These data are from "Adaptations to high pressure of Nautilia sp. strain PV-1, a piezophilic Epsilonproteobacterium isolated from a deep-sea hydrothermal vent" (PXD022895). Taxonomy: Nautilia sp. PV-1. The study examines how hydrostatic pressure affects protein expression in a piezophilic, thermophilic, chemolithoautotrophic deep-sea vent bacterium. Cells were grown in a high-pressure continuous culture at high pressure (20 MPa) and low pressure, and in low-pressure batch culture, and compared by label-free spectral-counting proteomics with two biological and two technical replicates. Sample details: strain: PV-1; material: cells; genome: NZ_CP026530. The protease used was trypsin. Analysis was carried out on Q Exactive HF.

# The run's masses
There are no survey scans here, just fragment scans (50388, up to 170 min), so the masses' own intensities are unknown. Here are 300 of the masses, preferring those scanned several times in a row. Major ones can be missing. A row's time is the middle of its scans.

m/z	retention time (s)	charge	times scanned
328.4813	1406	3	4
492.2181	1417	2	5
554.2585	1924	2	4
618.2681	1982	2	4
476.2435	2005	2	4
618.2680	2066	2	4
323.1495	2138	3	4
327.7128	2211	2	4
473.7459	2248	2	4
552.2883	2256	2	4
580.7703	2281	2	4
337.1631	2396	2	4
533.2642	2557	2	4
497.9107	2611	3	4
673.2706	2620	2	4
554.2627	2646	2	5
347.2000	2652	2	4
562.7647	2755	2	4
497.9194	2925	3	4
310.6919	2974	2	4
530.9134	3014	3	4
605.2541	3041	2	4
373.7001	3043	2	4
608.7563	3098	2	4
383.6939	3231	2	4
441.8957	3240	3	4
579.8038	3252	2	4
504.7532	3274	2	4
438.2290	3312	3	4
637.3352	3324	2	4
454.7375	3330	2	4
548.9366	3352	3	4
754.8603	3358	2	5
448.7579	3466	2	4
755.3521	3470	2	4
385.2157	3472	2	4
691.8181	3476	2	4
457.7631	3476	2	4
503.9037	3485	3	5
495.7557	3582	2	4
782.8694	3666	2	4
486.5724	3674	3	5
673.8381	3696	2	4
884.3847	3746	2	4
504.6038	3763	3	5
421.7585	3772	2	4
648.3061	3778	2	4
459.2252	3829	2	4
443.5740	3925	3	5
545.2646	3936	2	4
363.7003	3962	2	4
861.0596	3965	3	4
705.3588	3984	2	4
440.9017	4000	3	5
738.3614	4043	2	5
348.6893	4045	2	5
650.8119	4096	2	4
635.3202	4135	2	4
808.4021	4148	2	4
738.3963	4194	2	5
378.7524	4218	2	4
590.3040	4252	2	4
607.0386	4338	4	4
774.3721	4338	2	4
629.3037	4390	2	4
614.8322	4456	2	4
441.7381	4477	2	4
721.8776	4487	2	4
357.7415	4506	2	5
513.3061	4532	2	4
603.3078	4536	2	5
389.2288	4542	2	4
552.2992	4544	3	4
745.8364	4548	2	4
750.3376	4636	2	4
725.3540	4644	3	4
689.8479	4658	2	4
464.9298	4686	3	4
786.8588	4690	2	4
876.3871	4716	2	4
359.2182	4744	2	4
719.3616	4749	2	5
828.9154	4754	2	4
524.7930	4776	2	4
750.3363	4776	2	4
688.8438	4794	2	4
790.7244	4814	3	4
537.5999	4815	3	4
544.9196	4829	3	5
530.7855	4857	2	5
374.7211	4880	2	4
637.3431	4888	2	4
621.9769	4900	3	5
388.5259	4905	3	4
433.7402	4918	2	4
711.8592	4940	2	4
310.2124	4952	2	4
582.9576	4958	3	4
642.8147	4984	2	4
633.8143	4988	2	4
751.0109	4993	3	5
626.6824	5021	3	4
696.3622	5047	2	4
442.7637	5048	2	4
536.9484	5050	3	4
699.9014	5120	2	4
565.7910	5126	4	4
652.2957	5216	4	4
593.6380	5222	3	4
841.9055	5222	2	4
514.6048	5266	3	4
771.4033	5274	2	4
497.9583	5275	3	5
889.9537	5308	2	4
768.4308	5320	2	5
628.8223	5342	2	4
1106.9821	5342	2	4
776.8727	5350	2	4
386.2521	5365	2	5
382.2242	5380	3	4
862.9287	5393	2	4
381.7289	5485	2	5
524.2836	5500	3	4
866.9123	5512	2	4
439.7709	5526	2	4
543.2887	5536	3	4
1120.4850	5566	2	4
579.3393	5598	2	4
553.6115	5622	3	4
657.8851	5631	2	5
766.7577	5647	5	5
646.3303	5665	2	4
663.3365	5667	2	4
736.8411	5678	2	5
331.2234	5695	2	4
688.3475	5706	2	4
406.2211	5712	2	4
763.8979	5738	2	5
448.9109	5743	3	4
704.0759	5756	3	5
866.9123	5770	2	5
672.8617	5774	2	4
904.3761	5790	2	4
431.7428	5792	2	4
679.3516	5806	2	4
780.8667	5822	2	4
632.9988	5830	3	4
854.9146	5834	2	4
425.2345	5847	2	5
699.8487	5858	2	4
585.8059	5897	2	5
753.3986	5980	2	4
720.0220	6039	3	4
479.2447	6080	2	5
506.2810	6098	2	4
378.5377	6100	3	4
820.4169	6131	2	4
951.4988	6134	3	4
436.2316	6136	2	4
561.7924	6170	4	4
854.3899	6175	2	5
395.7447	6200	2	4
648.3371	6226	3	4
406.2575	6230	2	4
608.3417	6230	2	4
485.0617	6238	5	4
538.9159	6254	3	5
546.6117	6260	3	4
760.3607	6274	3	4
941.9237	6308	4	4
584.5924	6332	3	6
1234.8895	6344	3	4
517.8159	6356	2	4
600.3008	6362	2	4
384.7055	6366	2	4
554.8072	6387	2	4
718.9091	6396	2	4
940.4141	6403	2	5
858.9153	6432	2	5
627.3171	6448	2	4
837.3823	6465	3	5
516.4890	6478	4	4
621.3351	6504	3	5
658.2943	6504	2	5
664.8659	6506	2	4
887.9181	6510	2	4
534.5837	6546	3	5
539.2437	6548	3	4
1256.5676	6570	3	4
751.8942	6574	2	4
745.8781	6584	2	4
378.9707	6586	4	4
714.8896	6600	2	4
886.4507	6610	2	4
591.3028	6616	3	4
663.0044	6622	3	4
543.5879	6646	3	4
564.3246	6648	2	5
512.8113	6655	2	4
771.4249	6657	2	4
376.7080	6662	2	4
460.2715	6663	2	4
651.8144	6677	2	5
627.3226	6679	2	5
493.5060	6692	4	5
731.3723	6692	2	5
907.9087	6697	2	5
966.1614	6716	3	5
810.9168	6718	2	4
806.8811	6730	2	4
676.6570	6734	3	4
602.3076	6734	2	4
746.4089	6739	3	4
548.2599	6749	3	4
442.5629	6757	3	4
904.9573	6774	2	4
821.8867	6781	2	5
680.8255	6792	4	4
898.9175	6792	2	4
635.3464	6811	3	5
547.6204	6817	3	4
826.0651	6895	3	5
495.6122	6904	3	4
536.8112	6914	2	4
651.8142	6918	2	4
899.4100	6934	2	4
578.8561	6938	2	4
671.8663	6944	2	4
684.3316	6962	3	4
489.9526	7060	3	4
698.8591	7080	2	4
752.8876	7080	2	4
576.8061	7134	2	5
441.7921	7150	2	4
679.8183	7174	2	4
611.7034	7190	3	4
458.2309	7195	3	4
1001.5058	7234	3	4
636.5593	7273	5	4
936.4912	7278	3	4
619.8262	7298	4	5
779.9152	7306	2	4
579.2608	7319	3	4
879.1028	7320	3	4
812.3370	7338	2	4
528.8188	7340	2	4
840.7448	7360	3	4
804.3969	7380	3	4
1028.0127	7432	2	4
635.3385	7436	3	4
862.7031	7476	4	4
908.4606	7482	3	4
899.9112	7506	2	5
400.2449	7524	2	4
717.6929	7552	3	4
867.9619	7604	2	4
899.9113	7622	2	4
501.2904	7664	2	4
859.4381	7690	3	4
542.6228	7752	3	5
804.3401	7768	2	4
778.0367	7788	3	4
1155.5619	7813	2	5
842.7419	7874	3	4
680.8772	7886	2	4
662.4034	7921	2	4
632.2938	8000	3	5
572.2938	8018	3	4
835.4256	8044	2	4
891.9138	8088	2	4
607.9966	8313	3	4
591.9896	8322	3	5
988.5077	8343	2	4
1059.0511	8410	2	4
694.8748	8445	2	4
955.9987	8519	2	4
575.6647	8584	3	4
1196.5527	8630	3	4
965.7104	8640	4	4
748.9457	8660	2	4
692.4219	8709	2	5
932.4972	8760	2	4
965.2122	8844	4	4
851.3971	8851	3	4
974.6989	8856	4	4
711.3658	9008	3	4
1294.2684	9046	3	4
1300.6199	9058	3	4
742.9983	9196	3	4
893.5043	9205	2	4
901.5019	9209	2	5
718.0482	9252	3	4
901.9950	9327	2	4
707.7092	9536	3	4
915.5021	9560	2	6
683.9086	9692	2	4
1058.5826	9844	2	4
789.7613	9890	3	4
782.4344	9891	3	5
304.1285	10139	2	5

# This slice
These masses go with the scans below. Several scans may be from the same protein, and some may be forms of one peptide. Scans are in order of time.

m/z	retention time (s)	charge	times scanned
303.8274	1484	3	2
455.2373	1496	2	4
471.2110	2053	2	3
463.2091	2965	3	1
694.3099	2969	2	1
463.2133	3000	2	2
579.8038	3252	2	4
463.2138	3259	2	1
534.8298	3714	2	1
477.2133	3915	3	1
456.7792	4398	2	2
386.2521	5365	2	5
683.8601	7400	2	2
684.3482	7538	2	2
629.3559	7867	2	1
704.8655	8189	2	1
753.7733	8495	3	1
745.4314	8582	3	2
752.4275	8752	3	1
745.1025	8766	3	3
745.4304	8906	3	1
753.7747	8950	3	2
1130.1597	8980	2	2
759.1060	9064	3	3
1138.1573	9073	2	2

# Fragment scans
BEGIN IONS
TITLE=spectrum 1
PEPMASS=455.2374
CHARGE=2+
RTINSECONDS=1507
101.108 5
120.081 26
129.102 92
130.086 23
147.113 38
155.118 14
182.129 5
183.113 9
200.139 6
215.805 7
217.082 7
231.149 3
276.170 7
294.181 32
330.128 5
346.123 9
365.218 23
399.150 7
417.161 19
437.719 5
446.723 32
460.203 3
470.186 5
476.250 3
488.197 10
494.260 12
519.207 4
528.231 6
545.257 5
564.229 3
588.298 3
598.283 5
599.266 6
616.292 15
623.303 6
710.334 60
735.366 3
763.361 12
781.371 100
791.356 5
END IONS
Match: KASEEAFK - 0.99
Explained peaks: {"147.113": "y1 +K", "294.181": "y2 +F", "365.218": "y3 +A", "494.260": "y4 +E", "623.303": "y5 +E", "710.334": "y6 +S", "781.371": "y7 +A", "200.139": "b2 +KA", "545.257": "b5 +SEE", "616.292": "b6 +A", "763.361": "b7 +F", "129.102": "y1-18", "130.086": "y1-17", "276.170": "y2-18", "476.250": "y4-18", "182.129": "b2-18", "183.113": "b2-17", "528.231": "b5-17", "598.283": "b6-18", "599.266": "b6-17", "101.108": "a1", "588.298": "a6", "735.366": "a7", "446.723": "parent-17^2+", "217.082": "internal SE", "330.128": "internal EEA", "346.123": "internal SEE", "417.161": "internal ASEE", "120.081": "imm(F)"}

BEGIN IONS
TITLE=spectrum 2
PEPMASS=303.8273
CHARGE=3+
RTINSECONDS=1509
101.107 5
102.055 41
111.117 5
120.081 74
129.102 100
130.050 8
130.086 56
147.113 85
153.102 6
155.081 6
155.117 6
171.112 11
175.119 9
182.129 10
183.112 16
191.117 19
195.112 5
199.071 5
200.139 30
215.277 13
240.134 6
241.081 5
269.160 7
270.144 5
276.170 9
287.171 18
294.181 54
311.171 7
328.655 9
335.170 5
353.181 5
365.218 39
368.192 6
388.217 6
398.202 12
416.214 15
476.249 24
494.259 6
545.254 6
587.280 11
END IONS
Same neutral mass as scan 1, at another charge and at about the same time. The peaks in common include that scan's b2, b5, y1, y2, y3 and y4.
Match: KASEEAFK - 0.99
Explained peaks: {"147.113": "y1 +K", "294.181": "y2 +F", "365.218": "y3 +A", "183.112": "y3^2+", "494.259": "y4 +E", "200.139": "b2 +KA", "287.171": "b3 +S", "416.214": "b4 +E", "545.254": "b5 +E", "129.102": "y1-18", "130.086": "y1-17", "276.170": "y2-18", "476.249": "y4-18", "182.129": "b2-18", "269.160": "b3-18", "270.144": "b3-17", "398.202": "b4-18", "101.107": "a1", "388.217": "a4", "102.055": "imm(E)", "120.081": "imm(F)"}

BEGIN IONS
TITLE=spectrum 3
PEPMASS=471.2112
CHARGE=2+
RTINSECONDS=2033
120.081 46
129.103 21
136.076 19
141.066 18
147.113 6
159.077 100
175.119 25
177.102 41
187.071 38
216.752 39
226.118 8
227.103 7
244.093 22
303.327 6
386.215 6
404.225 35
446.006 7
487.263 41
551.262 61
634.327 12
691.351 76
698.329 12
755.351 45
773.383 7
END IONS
Match: DAGFM[Oxidation]TQR - 0.99
Explained peaks: {"175.119": "y1 +R", "404.225": "y3 +TQ", "551.262": "y4 +M[Oxidation]", "698.329": "y5 +F", "755.351": "y6 +G", "187.071": "b2 +DA", "244.093": "b3 +G", "386.215": "y3-18", "487.263": "y4-64", "634.327": "y5-64", "691.351": "y6-64", "159.077": "a2", "120.081": "imm(F)"}

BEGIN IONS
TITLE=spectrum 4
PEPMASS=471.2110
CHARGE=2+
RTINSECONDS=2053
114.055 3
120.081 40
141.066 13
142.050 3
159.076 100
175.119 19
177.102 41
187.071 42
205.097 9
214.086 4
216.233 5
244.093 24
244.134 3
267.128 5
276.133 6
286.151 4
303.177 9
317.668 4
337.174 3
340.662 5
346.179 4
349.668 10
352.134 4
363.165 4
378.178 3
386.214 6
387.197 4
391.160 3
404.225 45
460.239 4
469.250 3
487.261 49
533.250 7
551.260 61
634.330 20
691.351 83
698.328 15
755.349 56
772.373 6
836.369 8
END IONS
The same precursor as scan 3 and at about the same time. Recurring here: scan 3's b2, b3, y1, y3, y4, y5 and y6.
Match: DAGFM[Oxidation]TQR - 0.99
Explained peaks: {"175.119": "y1 +R", "303.177": "y2 +Q", "404.225": "y3 +T", "551.260": "y4 +M[Oxidation]", "276.133": "y4^2+", "698.328": "y5 +F", "349.668": "y5^2+", "755.349": "y6 +G", "378.178": "y6^2+", "187.071": "b2 +DA", "244.093": "b3 +G", "391.160": "b4 +F", "286.151": "y2-17", "386.214": "y3-18", "387.197": "y3-17", "487.261": "y4-64", "533.250": "y4-18", "244.134": "y4-64^2+", "267.128": "y4-18^2+", "634.330": "y5-64", "317.668": "y5-64^2+", "340.662": "y5-18^2+", "691.351": "y6-64", "346.179": "y6-64^2+", "159.076": "a2", "363.165": "a4", "177.102": "internal GF-28", "205.097": "internal GF", "352.134": "internal GFM[Oxidation]", "120.081": "imm(F)"}

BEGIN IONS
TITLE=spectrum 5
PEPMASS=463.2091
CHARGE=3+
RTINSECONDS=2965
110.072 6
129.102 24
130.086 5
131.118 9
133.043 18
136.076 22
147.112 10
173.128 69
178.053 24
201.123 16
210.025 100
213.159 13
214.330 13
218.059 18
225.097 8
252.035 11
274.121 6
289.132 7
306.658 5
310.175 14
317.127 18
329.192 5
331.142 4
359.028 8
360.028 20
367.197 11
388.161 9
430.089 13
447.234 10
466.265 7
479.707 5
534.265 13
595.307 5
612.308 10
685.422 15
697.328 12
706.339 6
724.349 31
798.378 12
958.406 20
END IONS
Match: IC[Carbamidomethyl]GVC[Carbamidomethyl]TYSHYK - 0.99
Explained peaks: {"147.112": "y1 +K", "310.175": "y2 +Y", "447.234": "y3 +H", "534.265": "y4 +S", "697.328": "y5 +Y", "798.378": "y6 +T", "958.406": "y7 +C[Carbamidomethyl]", "479.707": "y7^2+", "274.121": "b2 +IC[Carbamidomethyl]", "331.142": "b3 +G", "129.102": "y1-18", "130.086": "y1-17", "317.127": "internal C[Carbamidomethyl]GV", "388.161": "internal YSH", "110.072": "imm(H)", "133.043": "imm(C(cam))", "136.076": "imm(Y)"}

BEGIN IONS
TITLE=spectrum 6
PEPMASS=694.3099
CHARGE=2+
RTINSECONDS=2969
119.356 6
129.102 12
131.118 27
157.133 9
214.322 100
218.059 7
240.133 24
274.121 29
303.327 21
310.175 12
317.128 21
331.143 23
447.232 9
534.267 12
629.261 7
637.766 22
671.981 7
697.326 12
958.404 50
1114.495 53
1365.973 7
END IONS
The same neutral mass as scan 5, at another charge and at about the same time. Shared peaks include scan 5's b2, b3, y2, y3, y4, y5 and y7.
Match: IC[Carbamidomethyl]GVC[Carbamidomethyl]TYSHYK - 0.99
Explained peaks: {"310.175": "y2 +YK", "447.232": "y3 +H", "534.267": "y4 +S", "697.326": "y5 +Y", "958.404": "y7 +C[Carbamidomethyl]T", "1114.495": "y9 +GV", "637.766": "y10^2+ +C[Carbamidomethyl]", "274.121": "b2 +IC[Carbamidomethyl]", "331.143": "b3 +G", "129.102": "y1-18", "218.059": "internal C[Carbamidomethyl]G", "317.128": "internal C[Carbamidomethyl]GV"}

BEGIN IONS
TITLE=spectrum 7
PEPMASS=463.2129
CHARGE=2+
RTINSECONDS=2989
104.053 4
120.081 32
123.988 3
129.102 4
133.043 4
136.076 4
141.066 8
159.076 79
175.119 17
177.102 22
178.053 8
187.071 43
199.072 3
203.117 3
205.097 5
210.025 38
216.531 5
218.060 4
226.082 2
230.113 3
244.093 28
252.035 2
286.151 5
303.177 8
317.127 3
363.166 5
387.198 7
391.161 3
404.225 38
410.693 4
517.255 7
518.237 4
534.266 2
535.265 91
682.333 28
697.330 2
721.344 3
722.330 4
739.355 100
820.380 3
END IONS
Relative to scan 4, this peptide measures about 16.00 Da lighter. Shared peaks include that scan's b2, b3, b4, y1, y2 and y3. Shifted by that mass: scan 4's y4 to 535.265, y5 to 682.333, y6 to 739.355.
Match: DAGFMTQR - 0.99
Explained peaks: {"175.119": "y1 +R", "303.177": "y2 +Q", "404.225": "y3 +T", "535.265": "y4 +M", "682.333": "y5 +F", "739.355": "y6 +G", "187.071": "b2 +DA", "244.093": "b3 +G", "391.161": "b4 +F", "286.151": "y2-17", "387.198": "y3-17", "517.255": "y4-18", "518.237": "y4-17", "721.344": "y6-18", "722.330": "y6-17", "226.082": "b3-18", "159.076": "a2", "363.166": "a4", "177.102": "internal GF-28", "205.097": "internal GF", "230.113": "internal TQ", "104.053": "imm(M)", "120.081": "imm(F)"}

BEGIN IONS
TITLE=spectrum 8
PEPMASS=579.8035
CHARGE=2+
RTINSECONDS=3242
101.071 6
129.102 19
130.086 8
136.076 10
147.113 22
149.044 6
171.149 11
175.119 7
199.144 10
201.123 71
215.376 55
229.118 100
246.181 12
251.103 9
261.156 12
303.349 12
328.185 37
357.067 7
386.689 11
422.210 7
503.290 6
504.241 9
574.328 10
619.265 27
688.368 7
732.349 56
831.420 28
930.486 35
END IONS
Match: unassigned

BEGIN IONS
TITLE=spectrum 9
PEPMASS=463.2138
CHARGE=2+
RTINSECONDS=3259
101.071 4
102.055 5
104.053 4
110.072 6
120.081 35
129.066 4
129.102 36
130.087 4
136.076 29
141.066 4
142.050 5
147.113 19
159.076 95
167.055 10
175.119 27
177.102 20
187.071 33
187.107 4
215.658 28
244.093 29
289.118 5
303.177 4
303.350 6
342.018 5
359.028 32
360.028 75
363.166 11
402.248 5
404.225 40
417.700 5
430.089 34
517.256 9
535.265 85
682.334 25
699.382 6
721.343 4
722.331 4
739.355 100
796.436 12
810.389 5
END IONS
Same precursor as scan 7, but 4 min later. Shared peaks include scan 7's b2, b3, y1, y2, y3, y4, y5 and y6.
Match: DAGFMTQR - 0.99
Explained peaks: {"175.119": "y1 +R", "303.177": "y2 +Q", "404.225": "y3 +T", "535.265": "y4 +M", "682.334": "y5 +F", "739.355": "y6 +G", "810.389": "y7 +A", "187.071": "b2 +DA", "244.093": "b3 +G", "517.256": "y4-18", "721.343": "y6-18", "722.331": "y6-17", "159.076": "a2", "129.066": "internal AG", "101.071": "imm(Q)", "104.053": "imm(M)", "120.081": "imm(F)"}

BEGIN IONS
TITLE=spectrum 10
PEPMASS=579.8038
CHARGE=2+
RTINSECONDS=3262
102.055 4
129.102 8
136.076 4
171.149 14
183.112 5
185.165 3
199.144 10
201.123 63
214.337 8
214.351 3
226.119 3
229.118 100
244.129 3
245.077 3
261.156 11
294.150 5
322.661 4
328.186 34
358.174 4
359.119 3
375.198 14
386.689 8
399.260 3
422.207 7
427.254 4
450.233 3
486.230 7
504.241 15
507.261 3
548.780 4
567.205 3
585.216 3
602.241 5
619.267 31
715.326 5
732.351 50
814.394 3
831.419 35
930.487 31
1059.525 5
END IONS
Match: unassigned

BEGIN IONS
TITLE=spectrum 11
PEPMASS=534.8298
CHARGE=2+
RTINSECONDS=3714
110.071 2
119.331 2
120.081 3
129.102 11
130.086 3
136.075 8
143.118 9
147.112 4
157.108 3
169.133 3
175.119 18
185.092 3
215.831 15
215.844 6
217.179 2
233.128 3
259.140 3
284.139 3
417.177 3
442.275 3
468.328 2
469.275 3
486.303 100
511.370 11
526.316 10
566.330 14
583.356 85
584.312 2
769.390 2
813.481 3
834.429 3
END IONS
Match: RVVIDPITR - 0.99
Explained peaks: {"175.119": "y1 +R", "486.303": "y4 +PIT", "813.481": "y7 +VID", "468.328": "b4", "583.356": "b5 +D", "157.108": "y1-18", "259.140": "y2-17", "469.275": "y4-17", "566.330": "b5-17", "526.316": "parent-17^2+"}

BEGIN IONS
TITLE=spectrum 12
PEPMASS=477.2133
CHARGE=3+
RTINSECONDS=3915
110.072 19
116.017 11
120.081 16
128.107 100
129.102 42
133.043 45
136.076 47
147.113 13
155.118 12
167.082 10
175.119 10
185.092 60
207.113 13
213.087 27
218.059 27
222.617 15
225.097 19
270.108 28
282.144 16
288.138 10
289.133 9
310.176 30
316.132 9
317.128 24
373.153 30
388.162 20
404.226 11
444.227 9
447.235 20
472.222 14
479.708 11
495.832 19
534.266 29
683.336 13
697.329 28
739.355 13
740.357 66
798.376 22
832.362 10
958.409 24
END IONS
Relative to scan 5, this peptide measures about 42.01 Da heavier. Recurring here: scan 5's y1, y2, y3, y4, y5, y6, y7 and y7^2+. Moved by the same mass: scan 5's b2 to 316.132, b3 to 373.153.
Match: [Acetyl]-IC[Carbamidomethyl]GVC[Carbamidomethyl]TYSHYK - 0.90
Explained peaks: {"147.113": "y1 +K", "310.176": "y2 +Y", "447.235": "y3 +H", "534.266": "y4 +S", "697.329": "y5 +Y", "798.376": "y6 +T", "958.409": "y7 +C[Carbamidomethyl]", "479.708": "y7^2+", "316.132": "b2 +[Acetyl]-IC[Carbamidomethyl]", "373.153": "b3 +G", "472.222": "b4 +V", "129.102": "y1-18", "128.107": "a1", "288.138": "a2", "444.227": "a4", "218.059": "internal C[Carbamidomethyl]G", "225.097": "internal SH", "317.128": "internal C[Carbamidomethyl]GV", "388.162": "internal YSH", "110.072": "imm(H)", "133.043": "imm(C(cam))", "136.076": "imm(Y)"}

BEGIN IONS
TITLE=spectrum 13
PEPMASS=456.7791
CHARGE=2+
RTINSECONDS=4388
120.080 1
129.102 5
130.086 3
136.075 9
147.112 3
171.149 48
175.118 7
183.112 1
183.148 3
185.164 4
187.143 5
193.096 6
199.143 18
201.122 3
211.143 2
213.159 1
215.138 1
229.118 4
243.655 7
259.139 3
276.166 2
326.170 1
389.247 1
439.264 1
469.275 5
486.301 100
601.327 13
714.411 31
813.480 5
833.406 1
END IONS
Compared with scan 11, the neutral mass is about 156.10 Da lighter. The peaks in common include scan 11's y1, y4 and y7.
Match: VVIDPITR - 0.99
Explained peaks: {"175.118": "y1 +R", "276.166": "y2 +T", "389.247": "y3 +I", "486.301": "y4 +P", "243.655": "y4^2+", "601.327": "y5 +D", "714.411": "y6 +I", "813.480": "y7 +V", "199.143": "b2 +VV", "259.139": "y2-17", "469.275": "y4-17", "171.149": "a2", "183.148": "internal PI-28", "185.164": "internal VI-28", "187.143": "internal IT-28", "201.122": "internal ID-28", "211.143": "internal PI", "213.159": "internal VI", "215.138": "internal IT", "229.118": "internal ID", "326.170": "internal IDP"}

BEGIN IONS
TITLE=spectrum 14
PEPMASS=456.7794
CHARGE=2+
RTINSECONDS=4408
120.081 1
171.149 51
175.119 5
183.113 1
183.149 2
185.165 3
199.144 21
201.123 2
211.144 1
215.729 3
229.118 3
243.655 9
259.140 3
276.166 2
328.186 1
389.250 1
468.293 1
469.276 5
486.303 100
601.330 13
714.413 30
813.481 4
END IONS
The same precursor as scan 13 and at about the same time. Recurring here: that scan's y1, y2, y3, y4, y4^2+, y5, y6 and y7.
Match: VVIDPITR - 0.99
Explained peaks: {"175.119": "y1 +R", "276.166": "y2 +T", "389.250": "y3 +I", "486.303": "y4 +P", "243.655": "y4^2+", "601.330": "y5 +D", "714.413": "y6 +I", "813.481": "y7 +V", "199.144": "b2 +VV", "259.140": "y2-17", "468.293": "y4-18", "469.276": "y4-17", "171.149": "a2", "183.149": "internal PI-28", "201.123": "internal ID-28", "211.144": "internal PI", "229.118": "internal ID", "328.186": "internal VID"}

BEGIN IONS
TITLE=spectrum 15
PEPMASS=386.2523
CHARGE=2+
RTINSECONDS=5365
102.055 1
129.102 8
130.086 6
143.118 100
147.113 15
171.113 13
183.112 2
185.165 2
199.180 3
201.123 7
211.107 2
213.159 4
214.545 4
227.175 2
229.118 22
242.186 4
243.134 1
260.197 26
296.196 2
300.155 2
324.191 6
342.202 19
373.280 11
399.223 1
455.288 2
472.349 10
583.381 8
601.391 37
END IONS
Match: GIEVILK - 0.99
Explained peaks: {"147.113": "y1 +K", "260.197": "y2 +L", "373.280": "y3 +I", "472.349": "y4 +V", "601.391": "y5 +E", "171.113": "b2 +GI", "300.155": "b3 +E", "399.223": "b4 +V", "129.102": "y1-18", "130.086": "y1-17", "242.186": "y2-18", "583.381": "y5-18", "143.118": "a2", "185.165": "internal VI-28", "199.180": "internal IL-28", "201.123": "internal EV-28", "211.107": "internal EV-18", "213.159": "internal VI", "227.175": "internal IL", "229.118": "internal EV", "243.134": "internal IE", "324.191": "internal IEV-18", "342.202": "internal IEV", "455.288": "internal IEVI", "102.055": "imm(E)"}

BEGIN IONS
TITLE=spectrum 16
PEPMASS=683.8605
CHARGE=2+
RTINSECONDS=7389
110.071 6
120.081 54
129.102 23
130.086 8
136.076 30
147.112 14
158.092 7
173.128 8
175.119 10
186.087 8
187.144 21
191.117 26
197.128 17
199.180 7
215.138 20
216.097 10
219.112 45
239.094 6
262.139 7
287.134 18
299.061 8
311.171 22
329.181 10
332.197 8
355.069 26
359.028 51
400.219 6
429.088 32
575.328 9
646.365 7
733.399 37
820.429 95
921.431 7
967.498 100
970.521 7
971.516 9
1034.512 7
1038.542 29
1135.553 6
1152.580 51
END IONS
Match: ITNAFSSATLWR - 0.99
Explained peaks: {"175.119": "y1 +R", "575.328": "y4 +TLW", "646.365": "y5 +A", "733.399": "y6 +S", "820.429": "y7 +S", "967.498": "y8 +F", "1038.542": "y9 +A", "1152.580": "y10 +N", "215.138": "b2 +IT", "329.181": "b3 +N", "400.219": "b4 +A", "158.092": "y1-17", "1135.553": "y10-17", "197.128": "b2-18", "311.171": "b3-18", "187.144": "a2", "186.087": "internal NA", "191.117": "internal AF-28", "216.097": "internal TN", "219.112": "internal AF", "287.134": "internal TNA", "120.081": "imm(F)"}

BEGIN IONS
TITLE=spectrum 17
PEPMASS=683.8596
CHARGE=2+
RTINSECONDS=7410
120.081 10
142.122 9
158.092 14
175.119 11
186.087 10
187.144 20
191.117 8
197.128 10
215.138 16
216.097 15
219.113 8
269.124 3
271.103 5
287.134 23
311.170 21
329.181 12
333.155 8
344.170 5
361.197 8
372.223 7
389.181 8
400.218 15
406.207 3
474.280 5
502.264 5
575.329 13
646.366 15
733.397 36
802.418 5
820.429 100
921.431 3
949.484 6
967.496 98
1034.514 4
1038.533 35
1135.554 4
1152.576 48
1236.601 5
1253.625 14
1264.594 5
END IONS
Same precursor as scan 16 and at about the same time. Shared peaks include scan 16's y1, y4, y5, y6, y7, y8, y9 and y10.
Match: ITNAFSSATLWR - 0.99
Explained peaks: {"175.119": "y1 +R", "361.197": "y2 +W", "474.280": "y3 +L", "575.329": "y4 +T", "646.366": "y5 +A", "733.397": "y6 +S", "820.429": "y7 +S", "967.496": "y8 +F", "1038.533": "y9 +A", "1152.576": "y10 +N", "1253.625": "y11 +T", "215.138": "b2 +IT", "329.181": "b3 +N", "400.218": "b4 +A", "158.092": "y1-17", "344.170": "y2-17", "802.418": "y7-18", "949.484": "y8-18", "1135.554": "y10-17", "1236.601": "y11-17", "197.128": "b2-18", "311.170": "b3-18", "187.144": "a2", "372.223": "a4", "186.087": "internal NA", "191.117": "internal AF-28", "216.097": "internal TN", "219.113": "internal AF", "269.124": "internal TNA-18", "287.134": "internal TNA", "333.155": "internal NAF", "120.081": "imm(F)"}

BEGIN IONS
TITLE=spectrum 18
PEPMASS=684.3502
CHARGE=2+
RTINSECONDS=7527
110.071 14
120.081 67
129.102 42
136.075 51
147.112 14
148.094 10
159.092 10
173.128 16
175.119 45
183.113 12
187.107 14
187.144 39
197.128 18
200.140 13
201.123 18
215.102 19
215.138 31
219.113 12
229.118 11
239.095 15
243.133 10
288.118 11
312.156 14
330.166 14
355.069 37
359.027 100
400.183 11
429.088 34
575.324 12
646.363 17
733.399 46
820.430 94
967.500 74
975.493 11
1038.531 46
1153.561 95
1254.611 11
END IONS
Against scan 16, the neutral mass is about 0.98 Da heavier. The peaks in common include scan 16's b2, y1, y4, y5, y6, y7, y8 and y9. Shifted by that mass: scan 16's b3 to 330.166, y10 to 1153.561.
Match: ITN[Deamidated]AFSSATLWR - 0.99
Explained peaks: {"175.119": "y1 +R", "575.324": "y4 +TLW", "646.363": "y5 +A", "733.399": "y6 +S", "820.430": "y7 +S", "967.500": "y8 +F", "1038.531": "y9 +A", "1153.561": "y10 +N[Deamidated]", "1254.611": "y11 +T", "215.138": "b2 +IT", "330.166": "b3 +N[Deamidated]", "197.128": "b2-18", "312.156": "b3-18", "187.144": "a2", "219.113": "internal AF", "288.118": "internal TN[Deamidated]A", "120.081": "imm(F)", "159.092": "imm(W)"}

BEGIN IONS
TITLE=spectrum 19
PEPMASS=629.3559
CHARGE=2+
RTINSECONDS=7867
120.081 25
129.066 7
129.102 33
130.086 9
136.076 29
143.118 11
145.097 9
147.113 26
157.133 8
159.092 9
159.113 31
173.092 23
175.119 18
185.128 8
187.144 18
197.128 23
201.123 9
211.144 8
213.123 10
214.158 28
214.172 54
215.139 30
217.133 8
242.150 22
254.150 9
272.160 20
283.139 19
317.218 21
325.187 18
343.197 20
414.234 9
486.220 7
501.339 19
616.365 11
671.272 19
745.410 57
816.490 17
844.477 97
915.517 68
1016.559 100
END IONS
Match: AGITAVEDALGIK - 0.99
Explained peaks: {"147.113": "y1 +K", "317.218": "y3 +GI", "501.339": "y5 +AL", "616.365": "y6 +D", "745.410": "y7 +E", "844.477": "y8 +V", "915.517": "y9 +A", "1016.559": "y10 +T", "129.066": "b2 +AG", "242.150": "b3 +I", "343.197": "b4 +T", "414.234": "b5 +A", "129.102": "y1-18", "130.086": "y1-17", "325.187": "b4-18", "145.097": "internal TA-28", "157.133": "internal AL-28", "173.092": "internal TA", "185.128": "internal AL", "187.144": "internal IT-28", "197.128": "internal IT-18", "215.139": "internal IT", "254.150": "internal GIT-18", "272.160": "internal GIT"}

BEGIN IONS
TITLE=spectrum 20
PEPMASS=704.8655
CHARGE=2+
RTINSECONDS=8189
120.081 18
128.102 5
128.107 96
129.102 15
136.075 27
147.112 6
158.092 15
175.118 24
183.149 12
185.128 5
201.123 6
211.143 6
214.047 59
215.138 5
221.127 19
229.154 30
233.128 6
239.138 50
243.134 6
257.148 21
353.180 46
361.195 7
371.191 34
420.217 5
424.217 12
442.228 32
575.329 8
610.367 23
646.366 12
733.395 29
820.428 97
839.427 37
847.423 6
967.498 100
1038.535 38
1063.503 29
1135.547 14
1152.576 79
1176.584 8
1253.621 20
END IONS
Compared with scan 16, this peptide measures about 42.01 Da heavier. Recurring here: scan 16's y1, y4, y5, y6, y7, y8, y9 and y10. Moved by the same mass: that scan's b2 to 257.148, b3 to 371.191, b4 to 442.228.
Match: [Acetyl]-ITNAFSSATLWR - 0.85 or other - 0.15
Explained peaks: {"175.118": "y1 +R", "361.195": "y2 +W", "575.329": "y4 +TL", "646.366": "y5 +A", "733.395": "y6 +S", "820.428": "y7 +S", "967.498": "y8 +F", "1038.535": "y9 +A", "1152.576": "y10 +N", "1253.621": "y11 +T", "257.148": "b2 +[Acetyl]-IT", "371.191": "b3 +N", "442.228": "b4 +A", "158.092": "y1-17", "1135.547": "y10-17", "239.138": "b2-18", "353.180": "b3-18", "424.217": "b4-18", "128.107": "a1", "229.154": "a2", "215.138": "internal TL", "120.081": "imm(F)"}

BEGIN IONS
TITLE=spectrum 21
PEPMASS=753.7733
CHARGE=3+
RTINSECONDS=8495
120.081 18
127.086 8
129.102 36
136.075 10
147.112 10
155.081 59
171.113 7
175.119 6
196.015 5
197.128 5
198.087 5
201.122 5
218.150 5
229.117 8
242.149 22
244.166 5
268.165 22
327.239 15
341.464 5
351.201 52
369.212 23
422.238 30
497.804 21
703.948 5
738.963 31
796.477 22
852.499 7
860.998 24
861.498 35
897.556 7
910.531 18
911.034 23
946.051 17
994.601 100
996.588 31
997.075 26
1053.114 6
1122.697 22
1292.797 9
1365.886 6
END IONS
Match: [Delta:H(2)C(2)]-AGITAVEDALGIKPPLNALLTR - 0.85 or other - 0.15
Explained peaks: {"175.119": "y1 +R", "897.556": "y8", "994.601": "y9 +P", "497.804": "y9^2+", "1122.697": "y10 +K", "1292.797": "y12 +GI", "738.963": "y14^2+ +AL", "796.477": "y15^2+ +D", "860.998": "y16^2+ +E", "910.531": "y17^2+ +V", "946.051": "y18^2+ +A", "1053.114": "y20^2+ +IT", "155.081": "b2 +[Delta:H(2)C(2)]-AG", "268.165": "b3 +I", "369.212": "b4 +T", "351.201": "b4-18", "422.238": "b5-18", "127.086": "a2", "171.113": "internal GI", "201.122": "internal VE-28", "229.117": "internal VE", "242.149": "internal ALG", "861.498": "y16^2+ M+1", "911.034": "y17^2+ M+1"}

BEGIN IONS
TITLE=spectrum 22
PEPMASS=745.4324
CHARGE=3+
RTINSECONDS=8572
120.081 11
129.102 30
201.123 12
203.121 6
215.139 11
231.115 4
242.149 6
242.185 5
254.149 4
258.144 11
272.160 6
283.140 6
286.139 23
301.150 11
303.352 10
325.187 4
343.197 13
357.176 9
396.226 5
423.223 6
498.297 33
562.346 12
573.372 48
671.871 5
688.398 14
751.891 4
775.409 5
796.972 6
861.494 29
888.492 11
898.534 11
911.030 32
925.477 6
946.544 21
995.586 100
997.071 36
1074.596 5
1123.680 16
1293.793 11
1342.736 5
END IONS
Compared with scan 19, the neutral mass is about 976.58 Da heavier. Shared peaks include that scan's b3 and b4. Moved by the same mass: that scan's y1 to 1123.680 (y10 here), y3 to 1293.793 (y12 here).
Match: AGITAVEDALGIKPPLN[Deamidated]ALLTR - 0.99
Explained peaks: {"573.372": "y5", "688.398": "y6 +N[Deamidated]", "898.534": "y8 +PL", "995.586": "y9 +P", "498.297": "y9^2+", "1123.680": "y10 +K", "562.346": "y10^2+", "1293.793": "y12 +GI", "796.972": "y15^2+ +DAL", "861.494": "y16^2+ +E", "911.030": "y17^2+ +V", "946.544": "y18^2+ +A", "997.071": "y19^2+ +T", "242.149": "b3 +AGI", "343.197": "b4 +T", "325.187": "b4-18", "396.226": "b5-18", "215.139": "internal IT", "242.185": "internal IK", "254.149": "internal GIT-18", "272.160": "internal GIT", "357.176": "internal DALG", "423.223": "internal PPLN[Deamidated]"}

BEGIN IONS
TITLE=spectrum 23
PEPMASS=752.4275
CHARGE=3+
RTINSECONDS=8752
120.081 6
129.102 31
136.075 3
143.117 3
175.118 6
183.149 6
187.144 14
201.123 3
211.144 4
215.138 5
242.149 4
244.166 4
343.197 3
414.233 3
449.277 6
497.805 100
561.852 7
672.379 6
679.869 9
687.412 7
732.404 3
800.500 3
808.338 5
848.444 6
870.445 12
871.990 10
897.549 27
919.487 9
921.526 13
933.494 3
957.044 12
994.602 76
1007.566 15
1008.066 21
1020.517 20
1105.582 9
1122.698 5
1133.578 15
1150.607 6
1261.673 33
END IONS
Compared with scan 21, the neutral mass is about 4.04 Da lighter. Recurring here: that scan's y1, y8, y9, y9^2+ and y10.
Match: AGITAVEDALGIKPPLNALLTR with a sodium ion in place of a proton (+21.982 Da); the site is not settled - 0.90
Explained peaks: {"175.118": "y1 +R", "687.412": "y6", "800.500": "y7 +L", "897.549": "y8 +P", "449.277": "y8^2+", "994.602": "y9 +P", "497.805": "y9^2+", "1122.698": "y10 +K", "561.852": "y10^2+", "871.990": "y16^2+", "921.526": "y17^2+ +V", "957.044": "y18^2+ +A", "1007.566": "y19^2+ +T", "242.149": "b3 +AGI", "343.197": "b4 +T", "414.233": "b5 +A", "1133.578": "b12", "1261.673": "b13 +K", "679.869": "b14^2+ +P", "1105.582": "a12", "183.149": "internal PL-28", "187.144": "internal IT-28", "211.144": "internal PL", "215.138": "internal IT", "1008.066": "y19^2+ M+1"}

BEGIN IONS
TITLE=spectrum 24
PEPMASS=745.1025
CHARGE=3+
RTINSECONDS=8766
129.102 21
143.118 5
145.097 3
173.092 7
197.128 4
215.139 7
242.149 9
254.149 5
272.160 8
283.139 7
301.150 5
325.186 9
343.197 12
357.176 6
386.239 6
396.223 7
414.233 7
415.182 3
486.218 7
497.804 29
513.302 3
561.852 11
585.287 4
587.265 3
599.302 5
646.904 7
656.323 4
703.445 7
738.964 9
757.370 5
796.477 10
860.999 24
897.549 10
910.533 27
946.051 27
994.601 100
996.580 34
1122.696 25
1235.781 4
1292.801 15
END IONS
Against scan 22, this peptide measures about 0.99 Da lighter. Shared peaks include scan 22's b3 and b4. Moved by the same mass, divided by the ion's charge: that scan's y8 to 897.549, y9 to 994.601, y9^2+ to 497.804, y10 to 1122.696, y10^2+ to 561.852.
Match: AGITAVEDALGIKPPLNALLTR - 0.99
Explained peaks: {"897.549": "y8", "994.601": "y9 +P", "497.804": "y9^2+", "1122.696": "y10 +K", "561.852": "y10^2+", "1235.781": "y11 +I", "1292.801": "y12 +G", "646.904": "y12^2+", "703.445": "y13^2+ +L", "738.964": "y14^2+ +A", "796.477": "y15^2+ +D", "860.999": "y16^2+ +E", "910.533": "y17^2+ +V", "946.051": "y18^2+ +A", "996.580": "y19^2+ +T", "242.149": "b3 +AGI", "343.197": "b4 +T", "414.233": "b5 +A", "513.302": "b6 +V", "757.370": "b8 +ED", "325.186": "b4-18", "396.223": "b5-18", "386.239": "a5", "145.097": "internal TA-28", "173.092": "internal TA", "197.128": "internal IT-18", "215.139": "internal IT", "254.149": "internal GIT-18", "272.160": "internal GIT", "357.176": "internal DALG", "415.182": "internal AVED"}

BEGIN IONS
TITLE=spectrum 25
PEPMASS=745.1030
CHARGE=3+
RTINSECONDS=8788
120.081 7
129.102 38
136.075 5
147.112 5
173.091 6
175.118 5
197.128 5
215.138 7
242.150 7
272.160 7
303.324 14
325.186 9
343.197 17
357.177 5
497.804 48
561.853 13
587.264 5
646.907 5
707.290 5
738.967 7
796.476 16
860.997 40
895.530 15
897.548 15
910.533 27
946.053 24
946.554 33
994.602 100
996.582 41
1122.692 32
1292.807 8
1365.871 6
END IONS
The same precursor as scan 24 and at about the same time. Shared peaks include scan 24's y12, y12^2+, y14^2+, y15^2+, y16^2+, y17^2+, y18^2+ and y19^2+.
Match: AGITAVEDALGIKPPLNALLTR - 0.99
Explained peaks: {"175.118": "y1 +R", "897.548": "y8", "994.602": "y9 +P", "497.804": "y9^2+", "1122.692": "y10 +K", "561.853": "y10^2+", "1292.807": "y12 +GI", "646.907": "y12^2+", "738.967": "y14^2+ +AL", "796.476": "y15^2+ +D", "860.997": "y16^2+ +E", "910.533": "y17^2+ +V", "946.053": "y18^2+ +A", "996.582": "y19^2+ +T", "242.150": "b3 +AGI", "343.197": "b4 +T", "325.186": "b4-18", "173.091": "internal TA", "197.128": "internal IT-18", "215.138": "internal IT", "272.160": "internal GIT", "357.177": "internal DALG", "946.554": "y18^2+ M+1"}

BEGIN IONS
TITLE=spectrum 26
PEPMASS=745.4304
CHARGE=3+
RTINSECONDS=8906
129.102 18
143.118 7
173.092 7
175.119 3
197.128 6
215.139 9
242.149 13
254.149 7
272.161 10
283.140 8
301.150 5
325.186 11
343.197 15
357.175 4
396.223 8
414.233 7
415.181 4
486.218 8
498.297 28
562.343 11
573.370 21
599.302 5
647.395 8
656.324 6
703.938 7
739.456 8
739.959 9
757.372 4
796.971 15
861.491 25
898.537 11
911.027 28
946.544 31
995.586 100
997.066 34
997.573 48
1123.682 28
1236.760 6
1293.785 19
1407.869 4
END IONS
The same precursor as scan 22, but 6 min later. Recurring here: scan 22's y10, y10^2+, y12, y15^2+, y16^2+, y17^2+, y18^2+ and y19^2+.
Match: AGITAVEDALGIKPPLN[Deamidated]ALLTR - 0.95
Explained peaks: {"175.119": "y1 +R", "573.370": "y5", "898.537": "y8 +PLN[Deamidated]", "995.586": "y9 +P", "498.297": "y9^2+", "1123.682": "y10 +K", "562.343": "y10^2+", "1236.760": "y11 +I", "1293.785": "y12 +G", "647.395": "y12^2+", "703.938": "y13^2+ +L", "739.456": "y14^2+ +A", "796.971": "y15^2+ +D", "861.491": "y16^2+ +E", "911.027": "y17^2+ +V", "946.544": "y18^2+ +A", "997.066": "y19^2+ +T", "242.149": "b3 +AGI", "343.197": "b4 +T", "414.233": "b5 +A", "757.372": "b8 +VED", "325.186": "b4-18", "396.223": "b5-18", "173.092": "internal TA", "197.128": "internal IT-18", "215.139": "internal IT", "254.149": "internal GIT-18", "272.161": "internal GIT", "357.175": "internal DALG", "415.181": "internal AVED", "739.959": "y14^2+ M+1", "997.573": "y19^2+ M+1"}

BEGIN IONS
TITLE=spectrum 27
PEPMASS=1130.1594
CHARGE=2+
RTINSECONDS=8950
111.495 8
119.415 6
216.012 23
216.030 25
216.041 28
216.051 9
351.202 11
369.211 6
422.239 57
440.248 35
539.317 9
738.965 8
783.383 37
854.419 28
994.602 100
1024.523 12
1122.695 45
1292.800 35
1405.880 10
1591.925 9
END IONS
Match: [Delta:H(2)C(2)]-AGITAVEDALGIKPPLNALLTR - 0.40 or other - 0.60
Explained peaks: {"994.602": "y9", "1122.695": "y10 +K", "1292.800": "y12 +GI", "1405.880": "y13 +L", "738.965": "y14^2+ +A", "369.211": "b4", "440.248": "b5 +A", "539.317": "b6 +V", "783.383": "b8 +ED", "854.419": "b9 +A", "1024.523": "b11 +LG", "351.202": "b4-18", "422.239": "b5-18"}

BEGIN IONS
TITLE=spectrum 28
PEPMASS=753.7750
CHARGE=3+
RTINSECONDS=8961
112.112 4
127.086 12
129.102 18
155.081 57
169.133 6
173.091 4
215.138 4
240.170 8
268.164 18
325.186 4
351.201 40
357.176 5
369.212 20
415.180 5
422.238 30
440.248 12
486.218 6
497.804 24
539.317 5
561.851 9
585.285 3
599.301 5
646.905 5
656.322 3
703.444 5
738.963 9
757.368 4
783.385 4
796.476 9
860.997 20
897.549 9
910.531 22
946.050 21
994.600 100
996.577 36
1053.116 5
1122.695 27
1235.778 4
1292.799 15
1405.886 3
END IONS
Same precursor as scan 21, but 8 min later. Shared peaks include scan 21's y10, y12, y14^2+, y15^2+, y16^2+, y17^2+, y18^2+ and y20^2+.
Match: [Delta:H(2)C(2)]-AGITAVEDALGIKPPLNALLTR - 0.85 or other - 0.15
Explained peaks: {"897.549": "y8", "994.600": "y9 +P", "497.804": "y9^2+", "1122.695": "y10 +K", "561.851": "y10^2+", "1235.778": "y11 +I", "1292.799": "y12 +G", "646.905": "y12^2+", "1405.886": "y13 +L", "703.444": "y13^2+", "738.963": "y14^2+ +A", "796.476": "y15^2+ +D", "860.997": "y16^2+ +E", "910.531": "y17^2+ +V", "946.050": "y18^2+ +A", "996.577": "y19^2+ +T", "1053.116": "y20^2+ +I", "155.081": "b2 +[Delta:H(2)C(2)]-AG", "268.164": "b3 +I", "369.212": "b4 +T", "440.248": "b5 +A", "539.317": "b6 +V", "783.385": "b8 +ED", "351.201": "b4-18", "422.238": "b5-18", "127.086": "a2", "240.170": "a3", "173.091": "internal TA", "215.138": "internal IT", "325.186": "internal PLN", "357.176": "internal DALG", "415.180": "internal AVED"}

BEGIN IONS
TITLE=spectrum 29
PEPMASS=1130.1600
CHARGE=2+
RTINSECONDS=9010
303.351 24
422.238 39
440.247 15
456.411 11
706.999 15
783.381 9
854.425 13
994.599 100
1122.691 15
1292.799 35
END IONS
Match: [Delta:H(2)C(2)]-AGITAVEDALGIKPPLNALLTR - 0.40 or other - 0.60
Explained peaks: {"994.599": "y9", "1122.691": "y10 +K", "1292.799": "y12 +GI", "440.247": "b5", "783.381": "b8 +VED", "854.425": "b9 +A", "422.238": "b5-18"}

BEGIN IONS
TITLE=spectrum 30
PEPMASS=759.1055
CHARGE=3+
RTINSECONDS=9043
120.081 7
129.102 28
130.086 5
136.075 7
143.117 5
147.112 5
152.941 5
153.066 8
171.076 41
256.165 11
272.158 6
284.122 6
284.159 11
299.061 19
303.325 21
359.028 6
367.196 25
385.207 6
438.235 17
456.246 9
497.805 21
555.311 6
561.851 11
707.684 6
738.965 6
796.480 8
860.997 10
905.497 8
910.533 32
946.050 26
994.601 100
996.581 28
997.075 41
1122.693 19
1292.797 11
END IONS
Match: [Acetyl]-AGITAVEDALGIKPPLNALLTR - 0.35 or other - 0.65
Explained peaks: {"994.601": "y9", "497.805": "y9^2+", "1122.693": "y10 +K", "561.851": "y10^2+", "1292.797": "y12 +GI", "738.965": "y14^2+ +AL", "796.480": "y15^2+ +D", "860.997": "y16^2+ +E", "910.533": "y17^2+ +V", "946.050": "y18^2+ +A", "996.581": "y19^2+ +T", "171.076": "b2 +[Acetyl]-AG", "284.159": "b3 +I", "385.207": "b4 +T", "456.246": "b5 +A", "555.311": "b6 +V", "153.066": "b2-18", "367.196": "b4-18", "438.235": "b5-18", "256.165": "a3", "272.158": "internal GIT", "997.075": "y19^2+ M+1"}

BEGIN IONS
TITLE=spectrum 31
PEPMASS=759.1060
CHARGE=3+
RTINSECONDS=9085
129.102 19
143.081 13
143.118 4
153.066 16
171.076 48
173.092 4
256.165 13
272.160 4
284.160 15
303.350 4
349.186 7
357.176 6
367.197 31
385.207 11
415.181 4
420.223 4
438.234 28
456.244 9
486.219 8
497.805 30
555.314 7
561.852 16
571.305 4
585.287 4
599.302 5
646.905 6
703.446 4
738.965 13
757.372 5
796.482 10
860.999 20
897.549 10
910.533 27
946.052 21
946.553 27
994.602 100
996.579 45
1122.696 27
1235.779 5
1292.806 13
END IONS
Compared with scan 25, the neutral mass is about 42.01 Da heavier. The peaks in common include scan 25's y12, y12^2+, y14^2+, y15^2+, y16^2+, y17^2+, y18^2+ and y19^2+. Shifted by that mass: scan 25's b3 to 284.160, b4 to 385.207.
Match: [Acetyl]-AGITAVEDALGIKPPLNALLTR - 0.85 or other - 0.15
Explained peaks: {"897.549": "y8", "994.602": "y9 +P", "497.805": "y9^2+", "1122.696": "y10 +K", "561.852": "y10^2+", "1235.779": "y11 +I", "1292.806": "y12 +G", "646.905": "y12^2+", "703.446": "y13^2+ +L", "738.965": "y14^2+ +A", "796.482": "y15^2+ +D", "860.999": "y16^2+ +E", "910.533": "y17^2+ +V", "946.052": "y18^2+ +A", "996.579": "y19^2+ +T", "171.076": "b2 +[Acetyl]-AG", "284.160": "b3 +I", "385.207": "b4 +T", "456.244": "b5 +A", "555.314": "b6 +V", "153.066": "b2-18", "367.197": "b4-18", "438.234": "b5-18", "143.081": "a2", "256.165": "a3", "173.092": "internal TA", "272.160": "internal GIT", "357.176": "internal DALG", "415.181": "internal AVED", "946.553": "y18^2+ M+1"}

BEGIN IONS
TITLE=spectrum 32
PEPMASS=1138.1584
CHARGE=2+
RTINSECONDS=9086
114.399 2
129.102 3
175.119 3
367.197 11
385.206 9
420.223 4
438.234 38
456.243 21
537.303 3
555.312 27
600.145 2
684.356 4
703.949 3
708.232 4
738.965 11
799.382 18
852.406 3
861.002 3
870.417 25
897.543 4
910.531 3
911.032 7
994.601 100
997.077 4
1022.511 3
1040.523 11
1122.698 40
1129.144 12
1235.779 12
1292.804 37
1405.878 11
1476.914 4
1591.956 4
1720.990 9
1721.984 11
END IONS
Same neutral mass as scan 31, in a different charge state and at about the same time. The peaks in common include that scan's y8, y9, y10, y11, y12, y14^2+, y16^2+ and y17^2+.
Match: [Acetyl]-AGITAVEDALGIKPPLNALLTR - 0.90
Explained peaks: {"175.119": "y1 +R", "897.543": "y8", "994.601": "y9 +P", "1122.698": "y10 +K", "1235.779": "y11 +I", "1292.804": "y12 +G", "1405.878": "y13 +L", "1476.914": "y14 +A", "738.965": "y14^2+", "1591.956": "y15 +D", "1720.990": "y16 +E", "861.002": "y16^2+", "910.531": "y17^2+ +V", "385.206": "b4", "456.243": "b5 +A", "555.312": "b6 +V", "684.356": "b7 +E", "799.382": "b8 +D", "870.417": "b9 +A", "1040.523": "b11 +LG", "367.197": "b4-18", "438.234": "b5-18", "537.303": "b6-18", "852.406": "b9-18", "1022.511": "b11-18", "1129.144": "parent-18^2+", "1721.984": "y16 M+1"}

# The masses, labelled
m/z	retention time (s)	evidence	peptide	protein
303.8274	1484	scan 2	KASEEAFK	Quinone-reactive Ni/Fe-hydrogenase large chain (B9L8N3)
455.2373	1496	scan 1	KASEEAFK	Quinone-reactive Ni/Fe-hydrogenase large chain (B9L8N3)
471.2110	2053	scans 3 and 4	DAGFM[Oxidation]TQR	Quinone-reactive Ni/Fe-hydrogenase large chain (B9L8N3)
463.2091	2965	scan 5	IC[Carbamidomethyl]GVC[Carbamidomethyl]TYSHYK	Quinone-reactive Ni/Fe-hydrogenase large chain (B9L8N3)
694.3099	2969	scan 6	IC[Carbamidomethyl]GVC[Carbamidomethyl]TYSHYK	Quinone-reactive Ni/Fe-hydrogenase large chain (B9L8N3)
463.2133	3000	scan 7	DAGFMTQR	Quinone-reactive Ni/Fe-hydrogenase large chain (B9L8N3)
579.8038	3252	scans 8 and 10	unknown	-
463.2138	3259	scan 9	DAGFMTQR	Quinone-reactive Ni/Fe-hydrogenase large chain (B9L8N3)
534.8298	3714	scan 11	RVVIDPITR	Quinone-reactive Ni/Fe-hydrogenase large chain (B9L8N3)
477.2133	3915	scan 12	[Acetyl]-IC[Carbamidomethyl]GVC[Carbamidomethyl]TYSHYK	Quinone-reactive Ni/Fe-hydrogenase large chain (B9L8N3)
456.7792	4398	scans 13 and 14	VVIDPITR	Quinone-reactive Ni/Fe-hydrogenase large chain (B9L8N3)
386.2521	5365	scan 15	GIEVILK	Quinone-reactive Ni/Fe-hydrogenase large chain (B9L8N3)
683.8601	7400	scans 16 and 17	ITNAFSSATLWR	Quinone-reactive Ni/Fe-hydrogenase large chain (B9L8N3)
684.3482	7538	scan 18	ITN[Deamidated]AFSSATLWR	Quinone-reactive Ni/Fe-hydrogenase large chain (B9L8N3)
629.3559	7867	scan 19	AGITAVEDALGIK	Quinone-reactive Ni/Fe-hydrogenase large chain (B9L8N3)
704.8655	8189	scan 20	[Acetyl]-ITNAFSSATLWR	Quinone-reactive Ni/Fe-hydrogenase large chain (B9L8N3)
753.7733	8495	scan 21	[Delta:H(2)C(2)]-AGITAVEDALGIKPPLNALLTR	Quinone-reactive Ni/Fe-hydrogenase large chain (B9L8N3)
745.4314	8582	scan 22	AGITAVEDALGIKPPLN[Deamidated]ALLTR	Quinone-reactive Ni/Fe-hydrogenase large chain (B9L8N3)
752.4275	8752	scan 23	AGITAVEDALGIKPPLNALLTR with a sodium ion in place of a proton (+21.982 Da); the site is not settled	Quinone-reactive Ni/Fe-hydrogenase large chain (B9L8N3)
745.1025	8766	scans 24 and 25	AGITAVEDALGIKPPLNALLTR	Quinone-reactive Ni/Fe-hydrogenase large chain (B9L8N3)
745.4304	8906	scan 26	AGITAVEDALGIKPPLN[Deamidated]ALLTR	Quinone-reactive Ni/Fe-hydrogenase large chain (B9L8N3)
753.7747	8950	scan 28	[Delta:H(2)C(2)]-AGITAVEDALGIKPPLNALLTR	Quinone-reactive Ni/Fe-hydrogenase large chain (B9L8N3)
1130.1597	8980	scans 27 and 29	[Delta:H(2)C(2)]-AGITAVEDALGIKPPLNALLTR (only a guess)	Quinone-reactive Ni/Fe-hydrogenase large chain (B9L8N3), if the peptide is right
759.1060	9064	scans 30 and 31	[Acetyl]-AGITAVEDALGIKPPLNALLTR	Quinone-reactive Ni/Fe-hydrogenase large chain (B9L8N3)
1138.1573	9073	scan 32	[Acetyl]-AGITAVEDALGIKPPLNALLTR	Quinone-reactive Ni/Fe-hydrogenase large chain (B9L8N3)

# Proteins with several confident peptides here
- Scans 1, 2, 3, 4, 5, 6, 7, 9, 11, 12, 13, 14, 15, 16, 17, 18, 19, 20, 21, 22, 23, 24, 25, 26, 28, 31 and 32: 9 peptides of Quinone-reactive Ni/Fe-hydrogenase large chain (NAMH_0575, B9L8N3, Nautilia profundicola). These scans cover residues 4-12, 29-47, 53-93 and 130-137 of its 579 residues. Scans 27, 29 and 30 may belong here too.